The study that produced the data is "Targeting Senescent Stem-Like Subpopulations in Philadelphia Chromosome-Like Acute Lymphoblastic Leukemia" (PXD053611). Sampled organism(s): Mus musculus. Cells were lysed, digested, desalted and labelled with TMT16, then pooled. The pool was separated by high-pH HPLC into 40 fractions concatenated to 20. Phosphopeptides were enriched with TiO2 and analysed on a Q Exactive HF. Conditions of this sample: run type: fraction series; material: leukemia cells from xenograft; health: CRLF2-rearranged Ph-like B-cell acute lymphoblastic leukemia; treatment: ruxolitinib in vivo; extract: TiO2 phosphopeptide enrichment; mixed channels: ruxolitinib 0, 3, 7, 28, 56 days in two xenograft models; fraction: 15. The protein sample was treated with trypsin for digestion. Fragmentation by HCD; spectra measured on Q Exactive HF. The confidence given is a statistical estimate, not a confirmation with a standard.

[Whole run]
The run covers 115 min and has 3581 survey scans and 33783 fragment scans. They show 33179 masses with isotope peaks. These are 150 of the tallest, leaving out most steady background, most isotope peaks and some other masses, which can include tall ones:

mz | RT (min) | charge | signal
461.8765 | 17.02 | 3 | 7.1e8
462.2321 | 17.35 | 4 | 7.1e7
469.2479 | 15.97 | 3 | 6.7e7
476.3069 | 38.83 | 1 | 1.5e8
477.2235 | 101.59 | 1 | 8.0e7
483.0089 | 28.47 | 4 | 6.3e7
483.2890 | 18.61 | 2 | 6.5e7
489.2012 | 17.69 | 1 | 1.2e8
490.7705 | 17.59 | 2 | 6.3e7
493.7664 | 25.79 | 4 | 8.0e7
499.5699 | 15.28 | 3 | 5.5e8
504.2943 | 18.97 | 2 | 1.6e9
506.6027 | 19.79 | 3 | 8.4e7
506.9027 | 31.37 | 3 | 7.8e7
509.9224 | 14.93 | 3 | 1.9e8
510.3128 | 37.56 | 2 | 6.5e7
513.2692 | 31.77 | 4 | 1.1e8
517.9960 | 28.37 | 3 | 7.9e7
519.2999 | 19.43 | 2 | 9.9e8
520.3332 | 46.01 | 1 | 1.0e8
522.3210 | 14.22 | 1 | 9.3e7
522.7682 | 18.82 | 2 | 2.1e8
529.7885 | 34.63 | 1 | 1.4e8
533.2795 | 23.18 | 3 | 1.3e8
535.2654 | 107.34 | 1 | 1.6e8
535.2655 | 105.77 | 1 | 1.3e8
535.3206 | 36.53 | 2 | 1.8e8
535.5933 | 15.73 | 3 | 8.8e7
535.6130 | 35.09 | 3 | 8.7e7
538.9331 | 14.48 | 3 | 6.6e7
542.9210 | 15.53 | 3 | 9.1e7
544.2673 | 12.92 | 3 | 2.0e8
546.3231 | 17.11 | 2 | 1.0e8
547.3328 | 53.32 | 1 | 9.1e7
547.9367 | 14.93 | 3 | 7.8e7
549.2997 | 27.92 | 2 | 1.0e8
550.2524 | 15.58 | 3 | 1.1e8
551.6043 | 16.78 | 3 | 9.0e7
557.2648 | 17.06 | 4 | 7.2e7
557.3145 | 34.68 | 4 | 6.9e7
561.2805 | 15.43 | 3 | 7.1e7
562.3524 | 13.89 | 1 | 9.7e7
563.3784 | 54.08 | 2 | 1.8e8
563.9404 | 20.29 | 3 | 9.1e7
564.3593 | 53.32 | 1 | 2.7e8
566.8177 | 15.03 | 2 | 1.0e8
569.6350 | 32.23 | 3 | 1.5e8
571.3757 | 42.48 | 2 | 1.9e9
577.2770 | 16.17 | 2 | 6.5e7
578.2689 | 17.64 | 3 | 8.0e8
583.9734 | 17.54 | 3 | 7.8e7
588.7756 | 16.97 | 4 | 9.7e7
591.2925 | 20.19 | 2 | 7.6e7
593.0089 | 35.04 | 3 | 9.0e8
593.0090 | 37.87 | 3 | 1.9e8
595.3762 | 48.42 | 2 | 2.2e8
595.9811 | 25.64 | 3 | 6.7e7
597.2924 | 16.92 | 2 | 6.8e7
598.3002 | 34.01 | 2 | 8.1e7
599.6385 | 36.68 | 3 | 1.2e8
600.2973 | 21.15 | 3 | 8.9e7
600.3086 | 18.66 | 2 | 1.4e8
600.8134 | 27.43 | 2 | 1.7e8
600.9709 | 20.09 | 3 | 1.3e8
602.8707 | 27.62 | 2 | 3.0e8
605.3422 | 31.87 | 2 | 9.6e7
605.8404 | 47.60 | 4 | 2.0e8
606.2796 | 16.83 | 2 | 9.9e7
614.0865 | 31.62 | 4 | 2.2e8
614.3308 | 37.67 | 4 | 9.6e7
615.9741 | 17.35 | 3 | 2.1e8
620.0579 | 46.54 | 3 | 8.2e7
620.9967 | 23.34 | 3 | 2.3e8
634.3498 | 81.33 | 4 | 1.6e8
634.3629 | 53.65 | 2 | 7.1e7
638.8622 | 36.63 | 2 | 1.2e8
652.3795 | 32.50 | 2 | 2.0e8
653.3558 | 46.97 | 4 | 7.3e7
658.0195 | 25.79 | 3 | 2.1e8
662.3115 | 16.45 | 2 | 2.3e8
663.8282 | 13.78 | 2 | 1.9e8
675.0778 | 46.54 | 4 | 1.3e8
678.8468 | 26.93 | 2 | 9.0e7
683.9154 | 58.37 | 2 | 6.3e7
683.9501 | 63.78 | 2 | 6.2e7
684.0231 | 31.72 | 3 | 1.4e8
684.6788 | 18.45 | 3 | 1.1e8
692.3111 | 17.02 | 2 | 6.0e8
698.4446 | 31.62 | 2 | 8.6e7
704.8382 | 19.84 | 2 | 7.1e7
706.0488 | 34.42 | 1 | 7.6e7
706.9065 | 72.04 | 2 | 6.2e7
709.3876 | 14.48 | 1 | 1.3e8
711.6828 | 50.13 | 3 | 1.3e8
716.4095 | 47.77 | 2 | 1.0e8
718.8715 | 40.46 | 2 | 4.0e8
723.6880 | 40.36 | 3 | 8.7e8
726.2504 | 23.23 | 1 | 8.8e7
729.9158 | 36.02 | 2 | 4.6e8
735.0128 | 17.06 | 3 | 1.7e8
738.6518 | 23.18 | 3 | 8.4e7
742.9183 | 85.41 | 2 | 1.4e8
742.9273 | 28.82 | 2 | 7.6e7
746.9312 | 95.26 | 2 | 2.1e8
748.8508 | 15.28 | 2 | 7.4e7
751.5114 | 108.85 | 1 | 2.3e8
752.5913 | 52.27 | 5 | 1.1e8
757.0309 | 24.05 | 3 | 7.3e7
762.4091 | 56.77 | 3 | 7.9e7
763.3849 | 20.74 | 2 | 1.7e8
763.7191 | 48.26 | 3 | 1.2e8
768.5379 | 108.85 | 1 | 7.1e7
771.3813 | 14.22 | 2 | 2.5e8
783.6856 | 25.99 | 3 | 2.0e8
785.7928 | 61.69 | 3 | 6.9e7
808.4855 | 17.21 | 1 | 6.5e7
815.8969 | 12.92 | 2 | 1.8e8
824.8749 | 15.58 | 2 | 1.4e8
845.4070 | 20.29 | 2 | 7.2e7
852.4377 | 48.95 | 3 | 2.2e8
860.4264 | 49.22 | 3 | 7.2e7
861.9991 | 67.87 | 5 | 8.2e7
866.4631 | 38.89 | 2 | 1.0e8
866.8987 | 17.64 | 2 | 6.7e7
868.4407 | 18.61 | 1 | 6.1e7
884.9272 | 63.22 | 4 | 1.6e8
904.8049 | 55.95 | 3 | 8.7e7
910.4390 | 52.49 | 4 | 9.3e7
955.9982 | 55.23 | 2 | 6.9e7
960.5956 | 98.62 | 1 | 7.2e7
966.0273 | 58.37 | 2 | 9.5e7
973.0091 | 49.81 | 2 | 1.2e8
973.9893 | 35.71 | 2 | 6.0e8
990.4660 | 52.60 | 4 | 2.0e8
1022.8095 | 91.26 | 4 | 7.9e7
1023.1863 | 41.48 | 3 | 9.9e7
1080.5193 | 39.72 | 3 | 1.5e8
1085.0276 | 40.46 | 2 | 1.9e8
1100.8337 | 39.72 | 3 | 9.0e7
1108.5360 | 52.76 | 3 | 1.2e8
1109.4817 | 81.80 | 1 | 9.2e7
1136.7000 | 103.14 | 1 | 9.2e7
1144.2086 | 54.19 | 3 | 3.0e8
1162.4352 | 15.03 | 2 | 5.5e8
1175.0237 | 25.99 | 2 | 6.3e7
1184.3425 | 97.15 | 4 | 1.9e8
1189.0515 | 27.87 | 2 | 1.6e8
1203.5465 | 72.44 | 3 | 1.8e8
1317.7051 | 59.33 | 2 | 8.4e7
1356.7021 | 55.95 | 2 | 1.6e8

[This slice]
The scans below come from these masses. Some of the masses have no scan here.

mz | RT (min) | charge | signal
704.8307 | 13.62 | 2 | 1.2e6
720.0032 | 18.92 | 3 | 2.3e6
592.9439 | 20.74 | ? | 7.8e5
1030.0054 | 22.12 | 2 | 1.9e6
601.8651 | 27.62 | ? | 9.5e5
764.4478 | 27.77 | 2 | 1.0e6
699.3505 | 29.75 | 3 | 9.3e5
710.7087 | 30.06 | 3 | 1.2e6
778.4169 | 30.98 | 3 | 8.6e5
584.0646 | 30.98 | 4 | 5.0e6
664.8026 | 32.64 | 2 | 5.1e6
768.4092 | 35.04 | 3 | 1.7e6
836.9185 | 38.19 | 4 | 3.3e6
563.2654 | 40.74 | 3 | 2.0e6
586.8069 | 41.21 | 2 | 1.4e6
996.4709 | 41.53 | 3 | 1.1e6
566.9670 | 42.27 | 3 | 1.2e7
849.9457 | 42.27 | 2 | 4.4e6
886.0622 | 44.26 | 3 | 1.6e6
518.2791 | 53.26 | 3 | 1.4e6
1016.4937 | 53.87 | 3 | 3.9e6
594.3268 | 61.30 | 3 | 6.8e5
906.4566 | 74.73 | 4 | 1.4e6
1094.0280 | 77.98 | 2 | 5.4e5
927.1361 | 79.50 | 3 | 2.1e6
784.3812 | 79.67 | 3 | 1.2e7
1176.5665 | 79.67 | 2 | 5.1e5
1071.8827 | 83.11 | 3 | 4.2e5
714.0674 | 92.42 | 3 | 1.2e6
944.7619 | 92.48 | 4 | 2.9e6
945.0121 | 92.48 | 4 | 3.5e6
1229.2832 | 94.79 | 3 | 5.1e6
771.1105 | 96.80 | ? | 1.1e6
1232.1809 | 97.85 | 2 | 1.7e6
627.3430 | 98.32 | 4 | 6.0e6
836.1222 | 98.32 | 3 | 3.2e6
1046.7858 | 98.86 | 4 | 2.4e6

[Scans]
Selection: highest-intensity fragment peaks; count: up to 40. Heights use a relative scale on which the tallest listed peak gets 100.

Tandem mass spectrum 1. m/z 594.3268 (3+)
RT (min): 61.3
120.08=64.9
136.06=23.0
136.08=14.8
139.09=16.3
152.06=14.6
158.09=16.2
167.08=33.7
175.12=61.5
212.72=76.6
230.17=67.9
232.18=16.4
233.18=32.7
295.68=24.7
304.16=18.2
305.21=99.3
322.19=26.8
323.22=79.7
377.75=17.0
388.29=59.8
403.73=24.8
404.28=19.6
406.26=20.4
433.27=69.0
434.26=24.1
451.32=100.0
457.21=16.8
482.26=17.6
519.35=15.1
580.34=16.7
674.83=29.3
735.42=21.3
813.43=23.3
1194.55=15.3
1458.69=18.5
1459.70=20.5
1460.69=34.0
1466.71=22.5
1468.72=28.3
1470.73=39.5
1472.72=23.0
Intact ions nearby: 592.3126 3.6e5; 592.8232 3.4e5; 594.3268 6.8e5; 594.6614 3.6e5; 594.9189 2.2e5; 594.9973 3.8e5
Leading candidate: [+304.2071]-QFC[+57.0215]TGEFRK[+304.2071]
Reliability: probable
Runners-up: none
What each peak is:
120.08	F immonium
305.21	cleaved tag
377.75	y3^2
433.27	b1
451.32	y1
580.34	b2

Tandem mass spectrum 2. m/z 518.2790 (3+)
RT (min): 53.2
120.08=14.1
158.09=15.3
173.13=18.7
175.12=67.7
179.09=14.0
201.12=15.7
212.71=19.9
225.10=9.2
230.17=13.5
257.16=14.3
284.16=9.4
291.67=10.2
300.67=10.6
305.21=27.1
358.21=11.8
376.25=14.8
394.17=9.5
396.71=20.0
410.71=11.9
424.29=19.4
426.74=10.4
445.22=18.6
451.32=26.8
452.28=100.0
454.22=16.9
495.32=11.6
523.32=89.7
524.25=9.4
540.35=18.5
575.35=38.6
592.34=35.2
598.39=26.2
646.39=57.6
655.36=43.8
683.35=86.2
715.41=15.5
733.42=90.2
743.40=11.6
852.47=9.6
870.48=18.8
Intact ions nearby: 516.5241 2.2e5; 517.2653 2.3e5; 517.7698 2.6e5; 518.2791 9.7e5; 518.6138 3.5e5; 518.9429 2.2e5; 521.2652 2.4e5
Leading candidate: [+304.2071]-FAC[+57.0215]HSASLTVR
Reliability: confident
Runners-up: none
What each peak is:
120.08	F immonium
158.09	y1-17
173.13	internal-SL-28
175.12	y1
201.12	internal-SL
225.10	internal-HS
257.16	y2-17
305.21	cleaved tag
358.21	y3-17
410.71	b4^2
424.29	a1
426.74	y8-18^2
445.22	b5-18^2
452.28	b1
454.22	b5^2
495.32	a2
523.32	b2
524.25	b7-18^2
575.35	y5
646.39	y6
655.36	a3
683.35	b3
715.41	y7-18
733.42	y7
852.47	y8-18
870.48	y8

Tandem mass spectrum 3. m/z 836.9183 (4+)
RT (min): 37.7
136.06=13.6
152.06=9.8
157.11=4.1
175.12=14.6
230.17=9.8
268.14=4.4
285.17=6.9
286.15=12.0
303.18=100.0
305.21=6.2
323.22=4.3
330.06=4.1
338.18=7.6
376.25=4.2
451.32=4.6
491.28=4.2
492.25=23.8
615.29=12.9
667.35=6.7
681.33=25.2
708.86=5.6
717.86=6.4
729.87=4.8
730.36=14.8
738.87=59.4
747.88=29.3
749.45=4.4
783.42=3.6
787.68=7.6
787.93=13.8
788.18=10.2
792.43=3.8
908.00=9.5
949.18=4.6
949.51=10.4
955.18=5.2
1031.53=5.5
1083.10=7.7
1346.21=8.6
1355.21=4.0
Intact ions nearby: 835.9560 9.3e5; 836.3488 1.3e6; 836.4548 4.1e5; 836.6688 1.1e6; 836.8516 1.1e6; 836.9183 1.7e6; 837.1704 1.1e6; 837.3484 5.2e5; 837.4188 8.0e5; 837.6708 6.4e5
Leading candidate: [+304.2071]-ERPQS[+79.9663]PGK[+304.2071]QESPGIT[+79.9663]PPRTNDQR picked at isotope +1
Reliability: unlikely
Runners-up: [+304.2071]-ERPQSPGK[+304.2071]QES[+79.9663]PGIT[+79.9663]PPRTNDQR picked at isotope +1 (unlikely)
What each peak is (first sequence):
157.11	y1-18
175.12	y1
285.17	y2-18
286.15	y2-17
303.18	y2
305.21	cleaved tag
491.28	b6-98^2
492.25	y8^2
615.29	y5-18
667.35	y12-98^2
681.33	internal-PPRTND
908.00	b11-98^2

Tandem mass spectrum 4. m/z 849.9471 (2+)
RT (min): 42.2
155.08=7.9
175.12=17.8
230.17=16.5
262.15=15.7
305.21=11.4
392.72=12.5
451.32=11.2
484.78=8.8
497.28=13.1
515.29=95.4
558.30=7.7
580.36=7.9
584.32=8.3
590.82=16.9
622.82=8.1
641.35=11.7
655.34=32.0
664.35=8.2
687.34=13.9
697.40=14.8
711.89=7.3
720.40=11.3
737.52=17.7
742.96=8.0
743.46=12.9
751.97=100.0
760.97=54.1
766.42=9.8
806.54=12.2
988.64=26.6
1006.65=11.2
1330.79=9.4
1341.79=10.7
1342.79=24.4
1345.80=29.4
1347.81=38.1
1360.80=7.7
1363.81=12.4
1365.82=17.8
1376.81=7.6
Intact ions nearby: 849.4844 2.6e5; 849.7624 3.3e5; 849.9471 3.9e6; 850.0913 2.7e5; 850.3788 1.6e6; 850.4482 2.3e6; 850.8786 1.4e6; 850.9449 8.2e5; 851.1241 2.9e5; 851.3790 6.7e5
Leading candidate: [+304.2071]-K[+304.2071]S[+79.9663]LS[+79.9663]PGVSR
Reliability: confident
Runners-up: none
What each peak is:
175.12	y1
262.15	y2
305.21	cleaved tag
497.28	y5-18
515.29	y5
584.32	y6-98
697.40	y7-98
737.52	b1
806.54	b2-98

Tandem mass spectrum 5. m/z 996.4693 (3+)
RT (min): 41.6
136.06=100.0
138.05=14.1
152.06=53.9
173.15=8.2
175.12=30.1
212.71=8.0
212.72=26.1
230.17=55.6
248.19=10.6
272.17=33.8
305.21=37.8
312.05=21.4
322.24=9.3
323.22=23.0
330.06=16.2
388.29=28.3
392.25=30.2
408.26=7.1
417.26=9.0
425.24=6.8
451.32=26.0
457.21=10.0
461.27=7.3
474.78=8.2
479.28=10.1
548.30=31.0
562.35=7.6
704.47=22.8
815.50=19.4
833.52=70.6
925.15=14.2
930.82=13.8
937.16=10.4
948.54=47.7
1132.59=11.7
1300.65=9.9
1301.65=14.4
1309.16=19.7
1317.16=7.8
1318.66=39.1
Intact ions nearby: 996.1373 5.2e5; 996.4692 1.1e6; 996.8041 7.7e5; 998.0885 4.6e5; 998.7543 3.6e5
Leading candidate: [+304.2071]-SSS[+79.9663]FSEEK[+304.2071]GES[+79.9663]DDEK[+304.2071]PR picked at isotope +1
Reliability: likely
Runners-up: [+304.2071]-SSSFS[+79.9663]EEK[+304.2071]GES[+79.9663]DDEK[+304.2071]PR picked at isotope +1 (unlikely); [+304.2071]-SSS[+79.9663]FS[+79.9663]EEK[+304.2071]GESDDEK[+304.2071]PR picked at isotope +1 (unlikely)
What each peak is (first sequence):
175.12	y1
272.17	y2
305.21	cleaved tag
392.25	b1
408.26	y4-18^2
417.26	y4^2
461.27	b2-18
474.78	y5^2
479.28	b2
548.30	b3-98
562.35	internal-EK[+304.2071]
704.47	y3
815.50	y4-18
833.52	y4
948.54	y5
1132.59	y7-98
1318.66	y9-98

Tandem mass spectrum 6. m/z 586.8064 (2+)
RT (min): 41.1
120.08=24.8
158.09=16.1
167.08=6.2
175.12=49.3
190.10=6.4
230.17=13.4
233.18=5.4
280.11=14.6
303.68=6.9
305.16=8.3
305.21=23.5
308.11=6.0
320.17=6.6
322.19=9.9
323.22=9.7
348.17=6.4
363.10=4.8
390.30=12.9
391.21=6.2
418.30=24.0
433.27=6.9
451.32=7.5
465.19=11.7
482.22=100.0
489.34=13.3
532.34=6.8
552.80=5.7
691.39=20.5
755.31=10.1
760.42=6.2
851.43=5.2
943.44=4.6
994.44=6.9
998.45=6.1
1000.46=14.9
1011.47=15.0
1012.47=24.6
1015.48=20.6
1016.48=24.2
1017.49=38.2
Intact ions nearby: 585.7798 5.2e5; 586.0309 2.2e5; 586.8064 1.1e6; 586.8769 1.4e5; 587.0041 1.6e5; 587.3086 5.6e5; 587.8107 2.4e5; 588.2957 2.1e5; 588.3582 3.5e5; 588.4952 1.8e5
Leading candidate: [+304.2071]-IASDC[+57.0215]FR
Reliability: confident
Runners-up: none
What each peak is:
120.08	F immonium
158.09	y1-17
175.12	y1
280.11	internal-C[+57.0215]F-28
305.16	y2-17
305.21	cleaved tag
308.11	internal-C[+57.0215]F
322.19	y2
363.10	internal-SDC[+57.0215]
390.30	a1
418.30	b1
465.19	y3-17
482.22	y3
489.34	b2
691.39	b4
755.31	y6
851.43	b5

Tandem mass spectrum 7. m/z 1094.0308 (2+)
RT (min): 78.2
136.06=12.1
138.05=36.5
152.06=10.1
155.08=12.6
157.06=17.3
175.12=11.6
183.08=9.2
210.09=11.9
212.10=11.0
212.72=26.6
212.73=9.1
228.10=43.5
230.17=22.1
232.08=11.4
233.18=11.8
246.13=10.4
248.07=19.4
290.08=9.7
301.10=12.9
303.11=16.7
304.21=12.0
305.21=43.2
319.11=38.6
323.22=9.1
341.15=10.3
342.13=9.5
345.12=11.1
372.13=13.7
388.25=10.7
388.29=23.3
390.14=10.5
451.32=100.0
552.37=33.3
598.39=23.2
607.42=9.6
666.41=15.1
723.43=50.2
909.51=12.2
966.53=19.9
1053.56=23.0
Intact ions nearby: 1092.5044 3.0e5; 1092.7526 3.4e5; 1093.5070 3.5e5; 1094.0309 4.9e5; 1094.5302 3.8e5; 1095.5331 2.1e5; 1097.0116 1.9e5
Leading candidate: SC[+57.0215]AAAGTEC[+57.0215]LISGWGNTK[+304.2071]
Reliability: confident
Runners-up: none
What each peak is:
232.08	internal-C[+57.0215]A
248.07	b2
290.08	internal-EC[+57.0215]
301.10	b3-18
303.11	internal-C[+57.0215]AA
305.21	cleaved tag
319.11	b3
372.13	b4-18
390.14	b4
451.32	y1
552.37	y2
666.41	y3
723.43	y4
909.51	y5
966.53	y6
1053.56	y7

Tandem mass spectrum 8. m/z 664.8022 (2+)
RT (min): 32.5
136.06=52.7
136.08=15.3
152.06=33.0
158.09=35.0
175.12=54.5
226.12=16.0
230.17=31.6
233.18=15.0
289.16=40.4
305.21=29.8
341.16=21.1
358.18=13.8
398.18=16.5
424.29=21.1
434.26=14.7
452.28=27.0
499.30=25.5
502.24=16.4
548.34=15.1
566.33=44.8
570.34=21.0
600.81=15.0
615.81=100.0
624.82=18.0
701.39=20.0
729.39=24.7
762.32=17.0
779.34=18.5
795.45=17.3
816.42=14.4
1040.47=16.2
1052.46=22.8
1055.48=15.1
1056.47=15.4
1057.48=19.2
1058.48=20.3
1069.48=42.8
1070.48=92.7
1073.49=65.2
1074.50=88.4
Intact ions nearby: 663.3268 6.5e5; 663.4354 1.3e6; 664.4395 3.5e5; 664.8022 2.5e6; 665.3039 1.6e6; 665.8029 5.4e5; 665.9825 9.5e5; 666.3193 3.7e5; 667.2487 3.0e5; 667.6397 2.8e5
Leading candidate: [+304.2071]-FNYSGS[+79.9663]GGR
Reliability: confident
Runners-up: none
What each peak is:
136.08	Y immonium
158.09	y1-17
175.12	y1
289.16	y3
305.21	cleaved tag
358.18	y4-98
424.29	a1
452.28	b1
502.24	y6-98
566.33	b2
615.81	prec-98^2
701.39	a3
729.39	b3
779.34	y8-98
816.42	b4

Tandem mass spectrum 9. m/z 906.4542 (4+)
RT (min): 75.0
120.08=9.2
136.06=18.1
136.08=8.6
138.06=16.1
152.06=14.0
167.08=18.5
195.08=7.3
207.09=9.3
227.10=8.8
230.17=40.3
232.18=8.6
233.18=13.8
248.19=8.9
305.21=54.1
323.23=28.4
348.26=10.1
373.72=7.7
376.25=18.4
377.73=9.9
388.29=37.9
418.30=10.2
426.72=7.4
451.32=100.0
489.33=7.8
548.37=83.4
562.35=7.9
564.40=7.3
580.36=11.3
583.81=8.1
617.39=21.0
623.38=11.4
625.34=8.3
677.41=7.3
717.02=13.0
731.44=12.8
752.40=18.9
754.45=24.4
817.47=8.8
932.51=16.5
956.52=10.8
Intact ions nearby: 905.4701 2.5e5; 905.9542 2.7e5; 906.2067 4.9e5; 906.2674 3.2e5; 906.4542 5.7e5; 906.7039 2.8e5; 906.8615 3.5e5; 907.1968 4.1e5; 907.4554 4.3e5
Leading candidate: [+304.2071]-AIQNHS[+79.9663]QTHLSPTTC[+57.0215]QGIAVLQHS[+79.9663]PK[+304.2071] picked at isotope +1
Reliability: possible
Runners-up: [+304.2071]-AIQNHSQT[+79.9663]HLSPTTC[+57.0215]QGIAVLQHS[+79.9663]PK[+304.2071] picked at isotope +1 (unlikely); [+304.2071]-AIQNHSQTHLS[+79.9663]PTTC[+57.0215]QGIAVLQHS[+79.9663]PK[+304.2071] picked at isotope +1 (unlikely)
What each peak is (first sequence):
305.21	cleaved tag
348.26	a1
376.25	b1
377.73	y4-98^2
426.72	y4^2
451.32	y1
489.33	b2
548.37	y2
583.81	b8-98^2
617.39	b3
731.44	b4
752.40	b11-98^2
754.45	y4-98

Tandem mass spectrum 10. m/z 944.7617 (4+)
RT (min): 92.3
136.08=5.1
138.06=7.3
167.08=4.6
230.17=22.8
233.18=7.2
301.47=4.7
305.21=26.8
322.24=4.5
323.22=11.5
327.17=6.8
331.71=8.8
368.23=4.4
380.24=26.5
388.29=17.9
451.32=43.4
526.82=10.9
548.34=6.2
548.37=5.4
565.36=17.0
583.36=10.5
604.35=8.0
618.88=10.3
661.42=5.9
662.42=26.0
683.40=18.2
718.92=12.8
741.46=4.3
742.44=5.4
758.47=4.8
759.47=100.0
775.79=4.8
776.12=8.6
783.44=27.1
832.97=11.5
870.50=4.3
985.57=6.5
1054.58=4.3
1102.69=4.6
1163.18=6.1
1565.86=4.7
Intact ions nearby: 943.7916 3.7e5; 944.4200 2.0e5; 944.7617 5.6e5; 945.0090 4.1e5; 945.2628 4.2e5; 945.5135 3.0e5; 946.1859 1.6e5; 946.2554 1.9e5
Leading candidate: [+304.2071]-GK[+304.2071]EELAEAEVIK[+304.2071]DSPDS[+79.9663]PEPPNK[+304.2071]
Reliability: probable
Runners-up: [+304.2071]-GK[+304.2071]EELAEAEVIK[+304.2071]DS[+79.9663]PDSPEPPNK[+304.2071] (unlikely)
What each peak is (first sequence):
305.21	cleaved tag
331.71	y3^2
380.24	y4^2
451.32	y1
526.82	b4^2
548.34	y2-17
565.36	y2
583.36	b5^2
618.88	b6^2
661.42	internal-IK[+304.2071]D
662.42	y3
683.40	b7^2
718.92	b8^2
741.46	y4-18
742.44	y4-17
759.47	y4
775.79	b13^3
776.12	b13^3 M+1
783.44	b9^2
832.97	b10^2
870.50	y5-18
985.57	y6
1054.58	y7-98
1163.18	b13^2
1565.86	b9

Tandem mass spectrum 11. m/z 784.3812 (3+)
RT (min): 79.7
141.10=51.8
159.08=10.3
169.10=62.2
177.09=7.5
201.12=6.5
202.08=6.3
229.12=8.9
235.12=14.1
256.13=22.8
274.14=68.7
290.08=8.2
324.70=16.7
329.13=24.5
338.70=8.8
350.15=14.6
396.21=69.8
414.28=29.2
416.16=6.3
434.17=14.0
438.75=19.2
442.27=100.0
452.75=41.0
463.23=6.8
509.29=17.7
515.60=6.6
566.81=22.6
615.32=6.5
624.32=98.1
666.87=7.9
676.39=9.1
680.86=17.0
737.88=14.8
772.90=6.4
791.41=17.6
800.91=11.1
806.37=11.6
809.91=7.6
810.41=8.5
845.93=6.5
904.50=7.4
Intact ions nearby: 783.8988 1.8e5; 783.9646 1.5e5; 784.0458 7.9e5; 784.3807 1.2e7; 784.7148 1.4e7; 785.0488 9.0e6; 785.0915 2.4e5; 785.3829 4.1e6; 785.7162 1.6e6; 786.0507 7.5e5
Leading candidate: [+304.2071]-HPHDIIDDINSGAVEC[+57.0215]PAS
Reliability: confident
Runners-up: none
What each peak is:
141.10	internal-PA-28
159.08	y2-18
169.10	internal-PA
177.09	y2
201.12	internal-DI-28
202.08	internal-NS
229.12	internal-DI
235.12	internal-PH
256.13	y3-18
274.14	y3
290.08	internal-EC[+57.0215]
329.13	internal-C[+57.0215]PA
338.70	b3^2
350.15	internal-PHD
396.21	b4^2
414.28	a1
416.16	y4-18
434.17	y4
442.27	b1
452.75	b5^2
463.23	internal-PHDI
509.29	b6^2
566.81	b7^2
615.32	b8-18^2
624.32	b8^2
676.39	b3
680.86	b9^2
737.88	b10^2
791.41	b4
800.91	b12-18^2
809.91	b12^2
810.41	b12^2 M+1
904.50	b5

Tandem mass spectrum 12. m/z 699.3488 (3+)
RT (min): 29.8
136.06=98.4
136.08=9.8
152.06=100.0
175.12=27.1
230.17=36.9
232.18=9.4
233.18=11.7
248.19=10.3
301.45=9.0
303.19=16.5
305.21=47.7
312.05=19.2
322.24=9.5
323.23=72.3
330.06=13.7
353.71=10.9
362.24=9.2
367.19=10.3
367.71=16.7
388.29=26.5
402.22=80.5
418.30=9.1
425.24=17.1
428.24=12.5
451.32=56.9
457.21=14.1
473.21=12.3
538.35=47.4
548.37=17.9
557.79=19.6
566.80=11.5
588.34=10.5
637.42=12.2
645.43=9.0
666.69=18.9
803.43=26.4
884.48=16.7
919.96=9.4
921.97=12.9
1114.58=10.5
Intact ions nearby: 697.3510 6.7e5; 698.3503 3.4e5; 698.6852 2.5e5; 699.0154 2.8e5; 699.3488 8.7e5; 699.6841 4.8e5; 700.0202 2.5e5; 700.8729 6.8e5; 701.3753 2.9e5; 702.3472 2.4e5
Leading candidate: [+304.2071]-GSRES[+79.9663]PVDC[+57.0215]SVSK[+304.2071]
Reliability: confident
Runners-up: none
What each peak is:
303.19	b3^2
305.21	cleaved tag
362.24	b1
367.71	b4^2
402.22	b5-98^2
451.32	y1
538.35	y2
557.79	b8-98^2
588.34	b3-17
637.42	y3
666.69	prec-98^3
803.43	b5-98
884.48	y5
1114.58	b8-98

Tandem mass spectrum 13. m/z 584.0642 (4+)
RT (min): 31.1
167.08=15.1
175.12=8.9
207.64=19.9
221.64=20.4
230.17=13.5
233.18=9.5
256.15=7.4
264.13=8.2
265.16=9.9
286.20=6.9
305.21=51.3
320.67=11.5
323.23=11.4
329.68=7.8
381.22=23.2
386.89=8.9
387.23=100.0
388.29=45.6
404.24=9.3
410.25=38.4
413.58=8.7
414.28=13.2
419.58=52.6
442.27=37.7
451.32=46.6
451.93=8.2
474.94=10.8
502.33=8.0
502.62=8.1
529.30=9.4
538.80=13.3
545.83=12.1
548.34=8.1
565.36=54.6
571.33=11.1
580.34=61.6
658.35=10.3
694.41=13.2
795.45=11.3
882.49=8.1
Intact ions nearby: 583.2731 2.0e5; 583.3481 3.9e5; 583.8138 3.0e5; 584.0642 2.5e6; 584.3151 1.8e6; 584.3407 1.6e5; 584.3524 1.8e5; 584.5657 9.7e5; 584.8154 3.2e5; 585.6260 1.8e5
Leading candidate: [+304.2071]-HSEK[+304.2071]S[+79.9663]PPSTENK[+304.2071]
Reliability: confident
Runners-up: none
What each peak is:
221.64	b1^2
256.15	b2-18^2
265.16	b2^2
305.21	cleaved tag
320.67	b3-18^2
329.68	b3^2
414.28	a1
442.27	b1
451.32	y1
529.30	b2
538.80	y7^2
545.83	b4^2
548.34	y2-17
565.36	y2
580.34	b5-98^2
658.35	b3
694.41	y3
795.45	y4
882.49	y5

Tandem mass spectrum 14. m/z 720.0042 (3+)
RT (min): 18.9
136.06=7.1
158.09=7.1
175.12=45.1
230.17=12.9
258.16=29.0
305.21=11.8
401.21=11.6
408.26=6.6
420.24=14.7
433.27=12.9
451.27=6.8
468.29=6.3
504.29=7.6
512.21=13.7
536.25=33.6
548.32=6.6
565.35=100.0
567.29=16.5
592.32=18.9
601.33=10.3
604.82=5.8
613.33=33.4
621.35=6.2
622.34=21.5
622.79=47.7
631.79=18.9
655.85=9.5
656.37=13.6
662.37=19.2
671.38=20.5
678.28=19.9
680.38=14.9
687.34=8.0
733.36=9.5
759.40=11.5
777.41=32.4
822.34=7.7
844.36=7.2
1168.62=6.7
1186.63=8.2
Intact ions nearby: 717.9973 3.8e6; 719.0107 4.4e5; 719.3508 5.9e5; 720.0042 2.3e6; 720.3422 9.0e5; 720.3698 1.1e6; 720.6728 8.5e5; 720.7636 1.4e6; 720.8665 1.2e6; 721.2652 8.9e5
Leading candidate: [+304.2071]-DQK[+304.2071]EEGNDYDT[+79.9663]R
Reliability: probable
Runners-up: none
What each peak is:
158.09	y1-17
175.12	y1
258.16	y2-98
305.21	cleaved tag
420.24	b1
536.25	y4-98
687.34	prec-98^3
822.34	y7-98

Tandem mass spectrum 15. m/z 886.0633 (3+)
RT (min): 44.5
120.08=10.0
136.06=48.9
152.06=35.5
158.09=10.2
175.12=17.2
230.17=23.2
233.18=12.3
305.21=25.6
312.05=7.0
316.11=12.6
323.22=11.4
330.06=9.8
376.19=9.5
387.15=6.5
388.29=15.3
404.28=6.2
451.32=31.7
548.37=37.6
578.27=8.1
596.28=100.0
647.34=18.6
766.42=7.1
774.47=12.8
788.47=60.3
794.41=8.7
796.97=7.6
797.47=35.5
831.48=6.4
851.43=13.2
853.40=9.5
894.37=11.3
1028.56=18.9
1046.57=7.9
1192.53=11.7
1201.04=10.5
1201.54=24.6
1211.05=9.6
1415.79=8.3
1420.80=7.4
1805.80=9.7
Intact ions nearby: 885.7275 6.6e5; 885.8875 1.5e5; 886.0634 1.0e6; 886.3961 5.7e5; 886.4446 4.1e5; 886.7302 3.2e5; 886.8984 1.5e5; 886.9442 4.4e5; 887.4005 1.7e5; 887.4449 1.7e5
Leading candidate: [+304.2071]-GGGGNFGPGPGSNFRGGS[+79.9663]DGYGSGR picked at isotope +1
Reliability: likely
Runners-up: [+304.2071]-GGGGNFGPGPGS[+79.9663]NFRGGSDGYGSGR picked at isotope +1 (unlikely)
What each peak is (first sequence):
120.08	F immonium
158.09	y1-17
175.12	y1
305.21	cleaved tag
376.19	y4
578.27	y6-18
596.28	y6
647.34	b5
766.42	a6
794.41	b6
851.43	b7
894.37	y10-98

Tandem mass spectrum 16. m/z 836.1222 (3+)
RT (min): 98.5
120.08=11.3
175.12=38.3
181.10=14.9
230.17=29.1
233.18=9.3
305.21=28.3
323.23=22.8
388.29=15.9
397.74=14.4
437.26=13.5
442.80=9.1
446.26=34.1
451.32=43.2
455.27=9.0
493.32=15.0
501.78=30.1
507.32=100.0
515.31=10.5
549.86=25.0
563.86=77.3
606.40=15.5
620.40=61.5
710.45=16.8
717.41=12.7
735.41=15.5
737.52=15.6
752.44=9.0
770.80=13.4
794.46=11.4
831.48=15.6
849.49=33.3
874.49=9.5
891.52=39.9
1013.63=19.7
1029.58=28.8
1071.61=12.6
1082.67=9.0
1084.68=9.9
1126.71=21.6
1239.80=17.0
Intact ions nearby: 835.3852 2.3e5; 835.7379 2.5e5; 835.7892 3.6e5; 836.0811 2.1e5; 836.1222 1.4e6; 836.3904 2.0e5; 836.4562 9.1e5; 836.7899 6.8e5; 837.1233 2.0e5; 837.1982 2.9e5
Leading candidate: [+304.2071]-K[+304.2071]FELLPT[+79.9663]PPLS[+79.9663]PSRR
Reliability: probable
Runners-up: [+304.2071]-K[+304.2071]FELLPT[+79.9663]PPLSPS[+79.9663]RR (unlikely)
What each peak is (first sequence):
120.08	F immonium
175.12	y1
305.21	cleaved tag
397.74	y7-98^2
442.80	b2^2
446.26	y8-98^2
507.32	b3^2
515.31	y4
563.86	b4^2
620.40	b5^2
710.45	b7-98^2
737.52	b1
794.46	y7-98
891.52	y8-98
1013.63	b3
1126.71	b4
1239.80	b5

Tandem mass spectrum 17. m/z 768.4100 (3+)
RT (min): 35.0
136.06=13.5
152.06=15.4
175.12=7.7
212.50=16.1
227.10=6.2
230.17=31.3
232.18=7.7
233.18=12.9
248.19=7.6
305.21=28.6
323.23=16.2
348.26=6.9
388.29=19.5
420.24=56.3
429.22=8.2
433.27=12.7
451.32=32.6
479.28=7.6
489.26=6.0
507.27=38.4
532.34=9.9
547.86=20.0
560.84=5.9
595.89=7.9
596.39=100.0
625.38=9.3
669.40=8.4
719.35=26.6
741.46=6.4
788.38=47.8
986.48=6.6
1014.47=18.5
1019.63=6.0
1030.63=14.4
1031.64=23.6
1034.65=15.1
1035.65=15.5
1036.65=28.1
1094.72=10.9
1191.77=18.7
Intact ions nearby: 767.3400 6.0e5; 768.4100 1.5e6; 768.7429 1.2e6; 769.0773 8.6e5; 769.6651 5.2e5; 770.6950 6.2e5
Leading candidate: [+304.2071]-DSPDS[+79.9663]PEPPNK[+304.2071]K[+304.2071]
Reliability: confident
Runners-up: none
What each peak is:
227.10	internal-PE
305.21	cleaved tag
420.24	b1
451.32	y1
479.28	a2
489.26	b2-18
507.27	b2
547.86	y4^2
596.39	y5^2
719.35	b4
741.46	internal-PPNK[+304.2071]
788.38	b5-98
1014.47	b7-98
1094.72	y4
1191.77	y5

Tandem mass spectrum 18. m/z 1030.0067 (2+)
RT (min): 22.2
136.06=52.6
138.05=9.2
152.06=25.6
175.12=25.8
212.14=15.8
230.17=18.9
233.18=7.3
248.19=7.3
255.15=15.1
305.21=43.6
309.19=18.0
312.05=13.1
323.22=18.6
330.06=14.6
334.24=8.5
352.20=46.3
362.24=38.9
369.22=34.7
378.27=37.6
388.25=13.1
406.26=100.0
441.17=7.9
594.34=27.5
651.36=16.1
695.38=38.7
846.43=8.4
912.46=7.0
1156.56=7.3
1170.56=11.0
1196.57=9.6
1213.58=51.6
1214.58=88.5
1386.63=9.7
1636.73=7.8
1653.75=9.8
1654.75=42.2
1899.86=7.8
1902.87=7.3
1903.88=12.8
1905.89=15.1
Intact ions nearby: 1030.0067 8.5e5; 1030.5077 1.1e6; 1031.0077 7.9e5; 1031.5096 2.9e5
Leading candidate: [+304.2071]-TPGNGDGGSTSETPQPPR
Reliability: probable
Runners-up: none
What each peak is:
175.12	y1
255.15	y2-17
305.21	cleaved tag
352.20	y3-17
369.22	y3
378.27	a1
406.26	b1
441.17	internal-PGNGD
594.34	y5
695.38	y6
846.43	b6
1156.56	y11
1213.58	y12
1653.75	y17

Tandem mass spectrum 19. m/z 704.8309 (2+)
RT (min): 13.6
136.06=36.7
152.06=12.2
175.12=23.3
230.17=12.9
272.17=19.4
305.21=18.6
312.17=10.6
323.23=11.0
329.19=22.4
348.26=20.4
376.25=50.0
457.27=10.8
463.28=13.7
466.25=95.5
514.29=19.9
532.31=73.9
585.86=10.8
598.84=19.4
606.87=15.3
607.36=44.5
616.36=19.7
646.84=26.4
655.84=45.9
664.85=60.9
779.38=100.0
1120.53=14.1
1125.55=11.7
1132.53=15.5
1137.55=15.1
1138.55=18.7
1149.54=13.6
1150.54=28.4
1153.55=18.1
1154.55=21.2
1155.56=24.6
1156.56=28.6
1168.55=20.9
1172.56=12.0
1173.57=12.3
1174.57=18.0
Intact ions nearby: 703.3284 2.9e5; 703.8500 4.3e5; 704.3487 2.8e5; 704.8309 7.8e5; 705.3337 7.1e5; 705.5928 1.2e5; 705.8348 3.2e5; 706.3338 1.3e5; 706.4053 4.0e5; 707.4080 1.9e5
Leading candidate: [+304.2071]-GGT[+79.9663]RAT[+79.9663]AGPR picked at isotope +1
Reliability: possible
Runners-up: none
What each peak is:
175.12	y1
272.17	y2
305.21	cleaved tag
312.17	y3-17
329.19	y3

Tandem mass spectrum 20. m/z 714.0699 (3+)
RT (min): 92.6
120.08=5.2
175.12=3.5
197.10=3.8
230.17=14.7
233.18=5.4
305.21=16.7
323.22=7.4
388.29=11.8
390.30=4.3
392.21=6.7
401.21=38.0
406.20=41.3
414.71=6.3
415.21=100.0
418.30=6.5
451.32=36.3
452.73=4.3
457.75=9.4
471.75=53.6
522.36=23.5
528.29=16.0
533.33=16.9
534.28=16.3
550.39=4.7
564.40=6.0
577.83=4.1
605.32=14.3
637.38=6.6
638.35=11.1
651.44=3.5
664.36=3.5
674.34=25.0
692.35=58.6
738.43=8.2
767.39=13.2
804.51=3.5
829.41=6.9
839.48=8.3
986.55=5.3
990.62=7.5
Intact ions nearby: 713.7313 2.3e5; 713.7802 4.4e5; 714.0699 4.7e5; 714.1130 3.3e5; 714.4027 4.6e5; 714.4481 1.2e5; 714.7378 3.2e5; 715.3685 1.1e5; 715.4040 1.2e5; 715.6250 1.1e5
Leading candidate: [+304.2071]-NDASHLLVFTTDAK[+304.2071]
Reliability: confident
Runners-up: none
What each peak is:
120.08	F immonium
305.21	cleaved tag
406.20	b5-18^2
415.21	b5^2
451.32	y1
471.75	b6^2
522.36	y2
528.29	b7^2
534.28	b2
577.83	b8^2
605.32	b3
637.38	y3
664.36	a4
674.34	b4-18
692.35	b4
738.43	y4
829.41	b5
839.48	y5
986.55	y6

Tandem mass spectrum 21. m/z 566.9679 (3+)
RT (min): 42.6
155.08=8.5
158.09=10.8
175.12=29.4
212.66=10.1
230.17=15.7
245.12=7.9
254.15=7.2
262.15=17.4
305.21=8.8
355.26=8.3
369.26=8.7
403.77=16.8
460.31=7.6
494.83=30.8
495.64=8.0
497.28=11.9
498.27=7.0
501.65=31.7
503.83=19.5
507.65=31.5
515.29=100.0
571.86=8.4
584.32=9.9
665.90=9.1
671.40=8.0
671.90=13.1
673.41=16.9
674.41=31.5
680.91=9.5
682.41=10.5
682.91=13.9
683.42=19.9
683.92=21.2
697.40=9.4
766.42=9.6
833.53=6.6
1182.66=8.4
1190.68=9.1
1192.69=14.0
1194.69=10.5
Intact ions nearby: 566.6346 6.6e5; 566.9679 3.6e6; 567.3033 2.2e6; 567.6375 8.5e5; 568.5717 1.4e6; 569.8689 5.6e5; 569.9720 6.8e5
Same neutral mass as scan 4, in a different charge state and at about the same time. Recurring here: that scan's y1, y2 and y5.
Leading candidate: [+304.2071]-K[+304.2071]S[+79.9663]LS[+79.9663]PGVSR
Reliability: confident
Runners-up: none
What each peak is:
158.09	y1-17
175.12	y1
245.12	y2-17
254.15	internal-PGV
262.15	y2
305.21	cleaved tag
369.26	b1^2
403.77	b2-98^2
460.31	b3-98^2
497.28	y5-18
498.27	y5-17
515.29	y5
584.32	y6-98
697.40	y7-98

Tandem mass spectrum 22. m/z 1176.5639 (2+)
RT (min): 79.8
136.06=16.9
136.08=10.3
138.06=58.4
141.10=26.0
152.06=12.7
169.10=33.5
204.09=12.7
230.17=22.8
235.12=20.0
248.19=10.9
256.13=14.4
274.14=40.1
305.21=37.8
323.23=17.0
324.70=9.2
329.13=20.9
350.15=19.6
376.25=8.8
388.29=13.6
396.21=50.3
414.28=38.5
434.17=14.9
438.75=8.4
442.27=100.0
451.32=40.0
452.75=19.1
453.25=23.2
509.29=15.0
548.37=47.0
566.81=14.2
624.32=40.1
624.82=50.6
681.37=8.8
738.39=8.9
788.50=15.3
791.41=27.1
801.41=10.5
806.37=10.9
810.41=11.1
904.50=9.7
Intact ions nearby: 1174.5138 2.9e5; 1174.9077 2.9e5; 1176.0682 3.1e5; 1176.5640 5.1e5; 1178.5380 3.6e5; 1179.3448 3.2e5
Relative to scan 11, the neutral mass is about 0.99 Da heavier. Shared peaks include scan 11's b1, b4, b5, y3 and y4. Shifted by that mass, divided by the ion's charge: scan 11's b12^2 to 810.41.
Leading candidate: [+304.2071]-HPHDIIDDIN[+0.9840]SGAVEC[+57.0215]PAS
Reliability: likely
Runners-up: [+304.2071]-HPHDIIDDINSGAVEC[+57.0215]PAS picked at isotope +1 (unlikely)
What each peak is (first sequence):
256.13	y3-18
274.14	y3
305.21	cleaved tag
329.13	internal-C[+57.0215]PA
350.15	internal-PHD
414.28	a1
434.17	y4
442.27	b1
791.41	b4
801.41	b12-18^2
810.41	b12^2
904.50	b5

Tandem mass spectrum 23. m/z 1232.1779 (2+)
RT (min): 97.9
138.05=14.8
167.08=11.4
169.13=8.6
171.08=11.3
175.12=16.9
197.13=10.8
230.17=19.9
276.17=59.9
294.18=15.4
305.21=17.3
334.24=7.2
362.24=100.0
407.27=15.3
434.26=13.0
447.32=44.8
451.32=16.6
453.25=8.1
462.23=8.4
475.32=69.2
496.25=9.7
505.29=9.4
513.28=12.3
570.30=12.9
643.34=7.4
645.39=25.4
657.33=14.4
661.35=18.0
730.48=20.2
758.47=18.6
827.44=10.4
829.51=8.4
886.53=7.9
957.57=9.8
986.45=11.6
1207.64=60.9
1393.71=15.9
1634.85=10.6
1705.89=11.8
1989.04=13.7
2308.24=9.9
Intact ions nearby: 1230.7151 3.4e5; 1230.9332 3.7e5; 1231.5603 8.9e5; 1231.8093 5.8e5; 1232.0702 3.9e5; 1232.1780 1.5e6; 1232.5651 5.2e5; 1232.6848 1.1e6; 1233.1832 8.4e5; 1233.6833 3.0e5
Leading candidate: [+304.2071]-GLP[+15.9949]GIAGALGEP[+15.9949]GPLGISGPP[+15.9949]GAR
Reliability: likely
Runners-up: none
What each peak is:
171.08	internal-P[+15.9949]G
175.12	y1
305.21	cleaved tag
334.24	a1
362.24	b1
447.32	a2
475.32	b2
496.25	y5-17
513.28	y5
570.30	y6
645.39	b4
657.33	y7
730.48	a5
758.47	b5
827.44	y9
829.51	b6
886.53	b7
957.57	b8
1207.64	y13
1393.71	y15
1634.85	y18
1705.89	y19
1989.04	y22

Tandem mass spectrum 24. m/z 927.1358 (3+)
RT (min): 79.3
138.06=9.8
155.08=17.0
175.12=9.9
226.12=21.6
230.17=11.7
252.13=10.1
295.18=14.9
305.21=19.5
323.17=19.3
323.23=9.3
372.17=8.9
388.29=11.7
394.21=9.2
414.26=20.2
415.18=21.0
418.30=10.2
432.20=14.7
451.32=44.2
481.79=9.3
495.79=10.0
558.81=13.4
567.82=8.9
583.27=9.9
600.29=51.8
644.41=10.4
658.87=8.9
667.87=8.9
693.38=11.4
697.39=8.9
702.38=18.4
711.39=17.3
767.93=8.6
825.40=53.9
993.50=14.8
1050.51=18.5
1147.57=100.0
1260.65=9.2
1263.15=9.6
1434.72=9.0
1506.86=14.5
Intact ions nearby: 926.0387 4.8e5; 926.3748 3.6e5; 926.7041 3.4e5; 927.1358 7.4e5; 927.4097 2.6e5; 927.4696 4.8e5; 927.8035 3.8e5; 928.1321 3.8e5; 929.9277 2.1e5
Leading candidate: [+304.2071]-LSRPS[+79.9663]YGSISSLPGPAPQPAPC[+57.0215]R
Reliability: probable
Runners-up: [+304.2071]-LS[+79.9663]RPSYGSISSLPGPAPQPAPC[+57.0215]R (unlikely)
What each peak is (first sequence):
155.08	internal-PG
175.12	y1
226.12	internal-PQ
252.13	internal-PGP
305.21	cleaved tag
323.17	internal-PQP
394.21	internal-PAPQ
414.26	b5-98^2
415.18	y3-17
418.30	b1
432.20	y3
495.79	b6-98^2
567.82	b8-98^2
583.27	y5-17
600.29	y5
644.41	b3-17
667.87	b10-98^2
711.39	b11-98^2
767.93	b12-98^2
825.40	y7
993.50	y9
1050.51	y10
1147.57	y11
1260.65	y12
1434.72	y14

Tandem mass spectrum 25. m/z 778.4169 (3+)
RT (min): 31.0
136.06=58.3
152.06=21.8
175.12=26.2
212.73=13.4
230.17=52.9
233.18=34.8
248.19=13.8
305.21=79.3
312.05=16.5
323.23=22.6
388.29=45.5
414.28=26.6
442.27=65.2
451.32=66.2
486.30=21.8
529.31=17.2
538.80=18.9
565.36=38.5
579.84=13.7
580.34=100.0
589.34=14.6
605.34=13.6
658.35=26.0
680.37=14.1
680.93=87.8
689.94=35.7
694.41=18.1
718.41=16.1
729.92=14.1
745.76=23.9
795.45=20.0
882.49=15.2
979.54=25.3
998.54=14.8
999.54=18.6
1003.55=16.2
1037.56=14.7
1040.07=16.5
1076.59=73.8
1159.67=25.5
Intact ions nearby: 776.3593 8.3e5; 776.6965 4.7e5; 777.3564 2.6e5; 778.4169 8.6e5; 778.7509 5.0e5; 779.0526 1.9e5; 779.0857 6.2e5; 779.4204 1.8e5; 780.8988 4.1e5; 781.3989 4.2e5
Same neutral mass as scan 13, at another charge and at about the same time. Shared peaks include scan 13's b2, b3, y1, y2, y3, y4, y5 and y7^2.
Leading candidate: [+304.2071]-HSEK[+304.2071]S[+79.9663]PPSTENK[+304.2071]
Reliability: confident
Runners-up: none
What each peak is:
305.21	cleaved tag
414.28	a1
442.27	b1
451.32	y1
529.31	b2
538.80	y7^2
565.36	y2
580.34	b5-98^2
658.35	b3
694.41	y3
745.76	prec-98^3
795.45	y4
882.49	y5
979.54	y6
1076.59	y7
1159.67	b5-98

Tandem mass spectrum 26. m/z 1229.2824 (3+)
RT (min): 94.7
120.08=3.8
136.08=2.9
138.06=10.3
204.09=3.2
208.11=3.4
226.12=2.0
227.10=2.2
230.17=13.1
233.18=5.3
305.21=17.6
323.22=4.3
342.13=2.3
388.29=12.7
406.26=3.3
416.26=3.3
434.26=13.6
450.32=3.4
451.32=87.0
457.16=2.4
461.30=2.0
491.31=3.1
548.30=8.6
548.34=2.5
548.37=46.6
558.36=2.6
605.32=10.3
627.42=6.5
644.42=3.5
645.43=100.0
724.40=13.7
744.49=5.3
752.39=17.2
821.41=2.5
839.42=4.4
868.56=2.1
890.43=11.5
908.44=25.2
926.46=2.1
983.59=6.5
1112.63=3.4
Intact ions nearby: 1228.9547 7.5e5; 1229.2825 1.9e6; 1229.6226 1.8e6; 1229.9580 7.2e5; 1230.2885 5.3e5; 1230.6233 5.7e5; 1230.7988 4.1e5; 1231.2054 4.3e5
Leading candidate: [+304.2071]-ENGFSSPPRIK[+304.2071]DEPEDDGY[+79.9663]FAPPK[+304.2071] picked at isotope +1
Reliability: likely
Runners-up: [+304.2071]-ENGFSS[+79.9663]PPRIK[+304.2071]DEPEDDGYFAPPK[+304.2071] picked at isotope +1 (unlikely)
What each peak is (first sequence):
120.08	F immonium
136.08	Y immonium
227.10	internal-EP
305.21	cleaved tag
342.13	internal-DEP
406.26	a1
434.26	b1
451.32	y1
457.16	internal-PEDD
548.30	b2
548.34	internal-K[+304.2071]D
548.37	y2
605.32	b3
627.42	y3-18
645.43	y3
724.40	a4
752.39	b4
821.41	b5-18
839.42	b5
908.44	b6-18
926.46	b6

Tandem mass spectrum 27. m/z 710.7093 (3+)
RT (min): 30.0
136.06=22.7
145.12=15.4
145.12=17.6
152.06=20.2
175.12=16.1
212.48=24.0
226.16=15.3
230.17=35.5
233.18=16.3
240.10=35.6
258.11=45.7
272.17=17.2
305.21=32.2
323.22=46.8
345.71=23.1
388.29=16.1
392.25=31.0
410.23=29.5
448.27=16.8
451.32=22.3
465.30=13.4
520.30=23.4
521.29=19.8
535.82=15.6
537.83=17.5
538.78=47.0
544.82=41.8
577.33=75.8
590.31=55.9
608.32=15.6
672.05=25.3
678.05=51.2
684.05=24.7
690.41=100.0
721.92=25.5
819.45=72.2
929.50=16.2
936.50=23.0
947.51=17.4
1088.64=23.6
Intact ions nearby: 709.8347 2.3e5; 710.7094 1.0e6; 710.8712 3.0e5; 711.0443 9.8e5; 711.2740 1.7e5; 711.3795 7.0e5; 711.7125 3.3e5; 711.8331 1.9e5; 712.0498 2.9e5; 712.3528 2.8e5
Leading candidate: no confident match

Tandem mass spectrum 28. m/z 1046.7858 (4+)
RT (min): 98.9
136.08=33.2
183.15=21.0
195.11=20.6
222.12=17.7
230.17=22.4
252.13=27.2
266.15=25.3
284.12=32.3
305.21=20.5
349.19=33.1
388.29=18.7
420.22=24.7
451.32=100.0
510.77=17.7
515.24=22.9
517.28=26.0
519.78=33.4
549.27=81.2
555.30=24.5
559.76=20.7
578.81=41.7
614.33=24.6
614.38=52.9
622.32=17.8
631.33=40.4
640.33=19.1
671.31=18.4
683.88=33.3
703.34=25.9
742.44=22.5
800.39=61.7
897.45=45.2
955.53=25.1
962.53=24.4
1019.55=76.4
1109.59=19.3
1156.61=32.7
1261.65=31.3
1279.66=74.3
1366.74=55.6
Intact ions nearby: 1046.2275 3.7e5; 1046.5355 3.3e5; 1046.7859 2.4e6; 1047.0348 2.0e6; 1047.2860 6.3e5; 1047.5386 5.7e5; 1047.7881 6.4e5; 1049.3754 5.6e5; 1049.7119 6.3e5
Leading candidate: [+304.2071]-RSSSSSAAAST[+79.9663]PPPGPPAPADPLGYLPLHGGYQYK[+304.2071] picked at isotope +1
Reliability: likely
Runners-up: [+304.2071]-RSSSSSAAAS[+79.9663]TPPPGPPAPADPLGYLPLHGGYQYK[+304.2071] picked at isotope +1 (unlikely)
What each peak is (first sequence):
136.08	Y immonium
195.11	internal-PP
252.13	internal-PPG
266.15	internal-PPA
284.12	internal-PAD
305.21	cleaved tag
349.19	internal-PPPG
420.22	internal-PGPPA
451.32	y1
510.77	b8-18^2
517.28	internal-PPGPPA
519.78	b8^2
549.27	internal-PPAPAD
555.30	b9^2
578.81	y7^2
614.38	y2
640.33	b11-98^2
683.88	y9^2
742.44	y3
955.53	y14^2
962.53	y5
1019.55	y6
1109.59	b9
1156.61	y7
1279.66	b11-98
1366.74	y9

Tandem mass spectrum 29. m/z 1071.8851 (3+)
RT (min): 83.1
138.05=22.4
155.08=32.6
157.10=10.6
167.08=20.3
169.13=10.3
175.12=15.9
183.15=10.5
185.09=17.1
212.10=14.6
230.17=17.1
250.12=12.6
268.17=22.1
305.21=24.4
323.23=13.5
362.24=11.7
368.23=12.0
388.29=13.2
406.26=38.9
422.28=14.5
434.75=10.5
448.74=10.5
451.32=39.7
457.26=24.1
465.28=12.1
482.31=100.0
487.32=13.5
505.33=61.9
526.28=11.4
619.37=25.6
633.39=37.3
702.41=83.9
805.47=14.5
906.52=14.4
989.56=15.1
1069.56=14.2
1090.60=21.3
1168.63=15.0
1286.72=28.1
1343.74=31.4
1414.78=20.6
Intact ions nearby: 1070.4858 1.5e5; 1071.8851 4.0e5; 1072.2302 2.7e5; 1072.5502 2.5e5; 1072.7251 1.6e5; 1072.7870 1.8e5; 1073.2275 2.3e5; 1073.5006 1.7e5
Leading candidate: [+304.2071]-TVQS[+79.9663]PNSSVPSPGLAGPVTM[+15.9949]TSVHPPIR
Reliability: probable
Runners-up: none
What each peak is:
155.08	internal-PG
157.10	internal-PS-28
167.08	internal-PS-18
175.12	y1
185.09	internal-PS
212.10	internal-PN
268.17	internal-PGL
305.21	cleaved tag
368.23	y3-17
406.26	b1
465.28	y4-17
482.31	y4
487.32	b2-18
505.33	b2
619.37	y5
633.39	b3
702.41	b4-98
805.47	y7
906.52	y8
989.56	y9-64
1090.60	y10-64
1286.72	y12-64
1343.74	y13-64
1414.78	y14-64

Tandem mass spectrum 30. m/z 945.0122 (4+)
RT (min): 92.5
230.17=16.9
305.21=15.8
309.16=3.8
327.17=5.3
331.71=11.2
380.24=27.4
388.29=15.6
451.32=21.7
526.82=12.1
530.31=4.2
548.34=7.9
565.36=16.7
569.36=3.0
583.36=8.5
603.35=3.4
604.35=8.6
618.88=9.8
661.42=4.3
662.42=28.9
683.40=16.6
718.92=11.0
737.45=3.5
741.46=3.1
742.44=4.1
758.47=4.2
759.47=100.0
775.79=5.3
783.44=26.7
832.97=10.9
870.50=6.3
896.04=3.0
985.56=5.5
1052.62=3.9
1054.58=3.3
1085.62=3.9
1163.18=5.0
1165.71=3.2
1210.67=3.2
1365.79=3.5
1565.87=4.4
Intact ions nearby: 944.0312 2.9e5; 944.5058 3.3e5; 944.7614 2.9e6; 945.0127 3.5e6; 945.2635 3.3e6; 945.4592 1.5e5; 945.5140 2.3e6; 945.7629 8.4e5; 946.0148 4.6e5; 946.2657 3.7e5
Leading candidate: [+304.2071]-GK[+304.2071]EELAEAEVIK[+304.2071]DSPDS[+79.9663]PEPPNK[+304.2071] picked at isotope +1
Reliability: likely
Runners-up: [+304.2071]-GK[+304.2071]EELAEAEVIK[+304.2071]DS[+79.9663]PDSPEPPNK[+304.2071] picked at isotope +1 (unlikely)
What each peak is (first sequence):
305.21	cleaved tag
309.16	internal-PPN
331.71	y3^2
380.24	y4^2
451.32	y1
526.82	b4^2
548.34	y2-17
565.36	y2
583.36	b5^2
618.88	b6^2
661.42	internal-IK[+304.2071]D
662.42	y3
683.40	b7^2
718.92	b8^2
737.45	b12^3
741.46	y4-18
742.44	y4-17
759.47	y4
775.79	b13^3
783.44	b9^2
832.97	b10^2
870.50	y5-18
985.56	y6
1052.62	b4
1054.58	y7-98
1163.18	b13^2
1165.71	b5
1365.79	b7
1565.87	b9

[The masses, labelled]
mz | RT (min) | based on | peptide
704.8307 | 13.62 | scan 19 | [+304.2071]-GGT[+79.9663]RAT[+79.9663]AGPR picked at isotope +1 (uncertain)
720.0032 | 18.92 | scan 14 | [+304.2071]-DQK[+304.2071]EEGNDYDT[+79.9663]R
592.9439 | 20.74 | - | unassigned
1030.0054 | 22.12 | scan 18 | [+304.2071]-TPGNGDGGSTSETPQPPR
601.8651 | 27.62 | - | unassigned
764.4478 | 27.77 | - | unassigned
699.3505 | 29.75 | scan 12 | [+304.2071]-GSRES[+79.9663]PVDC[+57.0215]SVSK[+304.2071]
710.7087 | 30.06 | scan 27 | unassigned
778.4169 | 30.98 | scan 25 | [+304.2071]-HSEK[+304.2071]S[+79.9663]PPSTENK[+304.2071]
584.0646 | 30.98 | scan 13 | [+304.2071]-HSEK[+304.2071]S[+79.9663]PPSTENK[+304.2071]
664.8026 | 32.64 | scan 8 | [+304.2071]-FNYSGS[+79.9663]GGR
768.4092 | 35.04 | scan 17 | [+304.2071]-DSPDS[+79.9663]PEPPNK[+304.2071]K[+304.2071]
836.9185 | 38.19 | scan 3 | [+304.2071]-ERPQS[+79.9663]PGK[+304.2071]QESPGIT[+79.9663]PPRTNDQR picked at isotope +1 (only a guess)
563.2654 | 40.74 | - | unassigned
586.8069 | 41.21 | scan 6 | [+304.2071]-IASDC[+57.0215]FR
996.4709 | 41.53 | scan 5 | [+304.2071]-SSS[+79.9663]FSEEK[+304.2071]GES[+79.9663]DDEK[+304.2071]PR picked at isotope +1 (site uncertain)
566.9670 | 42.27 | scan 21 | [+304.2071]-K[+304.2071]S[+79.9663]LS[+79.9663]PGVSR
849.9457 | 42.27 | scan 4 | [+304.2071]-K[+304.2071]S[+79.9663]LS[+79.9663]PGVSR
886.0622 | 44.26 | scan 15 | [+304.2071]-GGGGNFGPGPGSNFRGGS[+79.9663]DGYGSGR picked at isotope +1 (site uncertain)
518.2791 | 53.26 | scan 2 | [+304.2071]-FAC[+57.0215]HSASLTVR
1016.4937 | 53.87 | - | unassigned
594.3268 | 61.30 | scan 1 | [+304.2071]-QFC[+57.0215]TGEFRK[+304.2071]
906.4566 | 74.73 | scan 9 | [+304.2071]-AIQNHS[+79.9663]QTHLSPTTC[+57.0215]QGIAVLQHS[+79.9663]PK[+304.2071] picked at isotope +1 (site uncertain)
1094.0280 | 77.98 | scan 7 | SC[+57.0215]AAAGTEC[+57.0215]LISGWGNTK[+304.2071]
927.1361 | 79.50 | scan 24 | [+304.2071]-LSRPS[+79.9663]YGSISSLPGPAPQPAPC[+57.0215]R (site uncertain)
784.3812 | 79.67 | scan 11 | [+304.2071]-HPHDIIDDINSGAVEC[+57.0215]PAS
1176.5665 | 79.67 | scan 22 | [+304.2071]-HPHDIIDDIN[+0.9840]SGAVEC[+57.0215]PAS (uncertain)
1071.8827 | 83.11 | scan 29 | [+304.2071]-TVQS[+79.9663]PNSSVPSPGLAGPVTM[+15.9949]TSVHPPIR
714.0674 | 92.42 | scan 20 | [+304.2071]-NDASHLLVFTTDAK[+304.2071]
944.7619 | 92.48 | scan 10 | [+304.2071]-GK[+304.2071]EELAEAEVIK[+304.2071]DSPDS[+79.9663]PEPPNK[+304.2071] (site uncertain)
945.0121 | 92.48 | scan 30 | [+304.2071]-GK[+304.2071]EELAEAEVIK[+304.2071]DSPDS[+79.9663]PEPPNK[+304.2071] picked at isotope +1 (site uncertain)
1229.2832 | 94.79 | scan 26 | [+304.2071]-ENGFSSPPRIK[+304.2071]DEPEDDGY[+79.9663]FAPPK[+304.2071] picked at isotope +1 (site uncertain)
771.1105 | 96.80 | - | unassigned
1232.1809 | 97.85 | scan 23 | [+304.2071]-GLP[+15.9949]GIAGALGEP[+15.9949]GPLGISGPP[+15.9949]GAR (uncertain)
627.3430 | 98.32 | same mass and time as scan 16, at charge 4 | [+304.2071]-K[+304.2071]FELLPT[+79.9663]PPLS[+79.9663]PSRR (site uncertain)
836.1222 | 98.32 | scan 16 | [+304.2071]-K[+304.2071]FELLPT[+79.9663]PPLS[+79.9663]PSRR (site uncertain)
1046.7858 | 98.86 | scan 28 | [+304.2071]-RSSSSSAAAST[+79.9663]PPPGPPAPADPLGYLPLHGGYQYK[+304.2071] picked at isotope +1 (uncertain)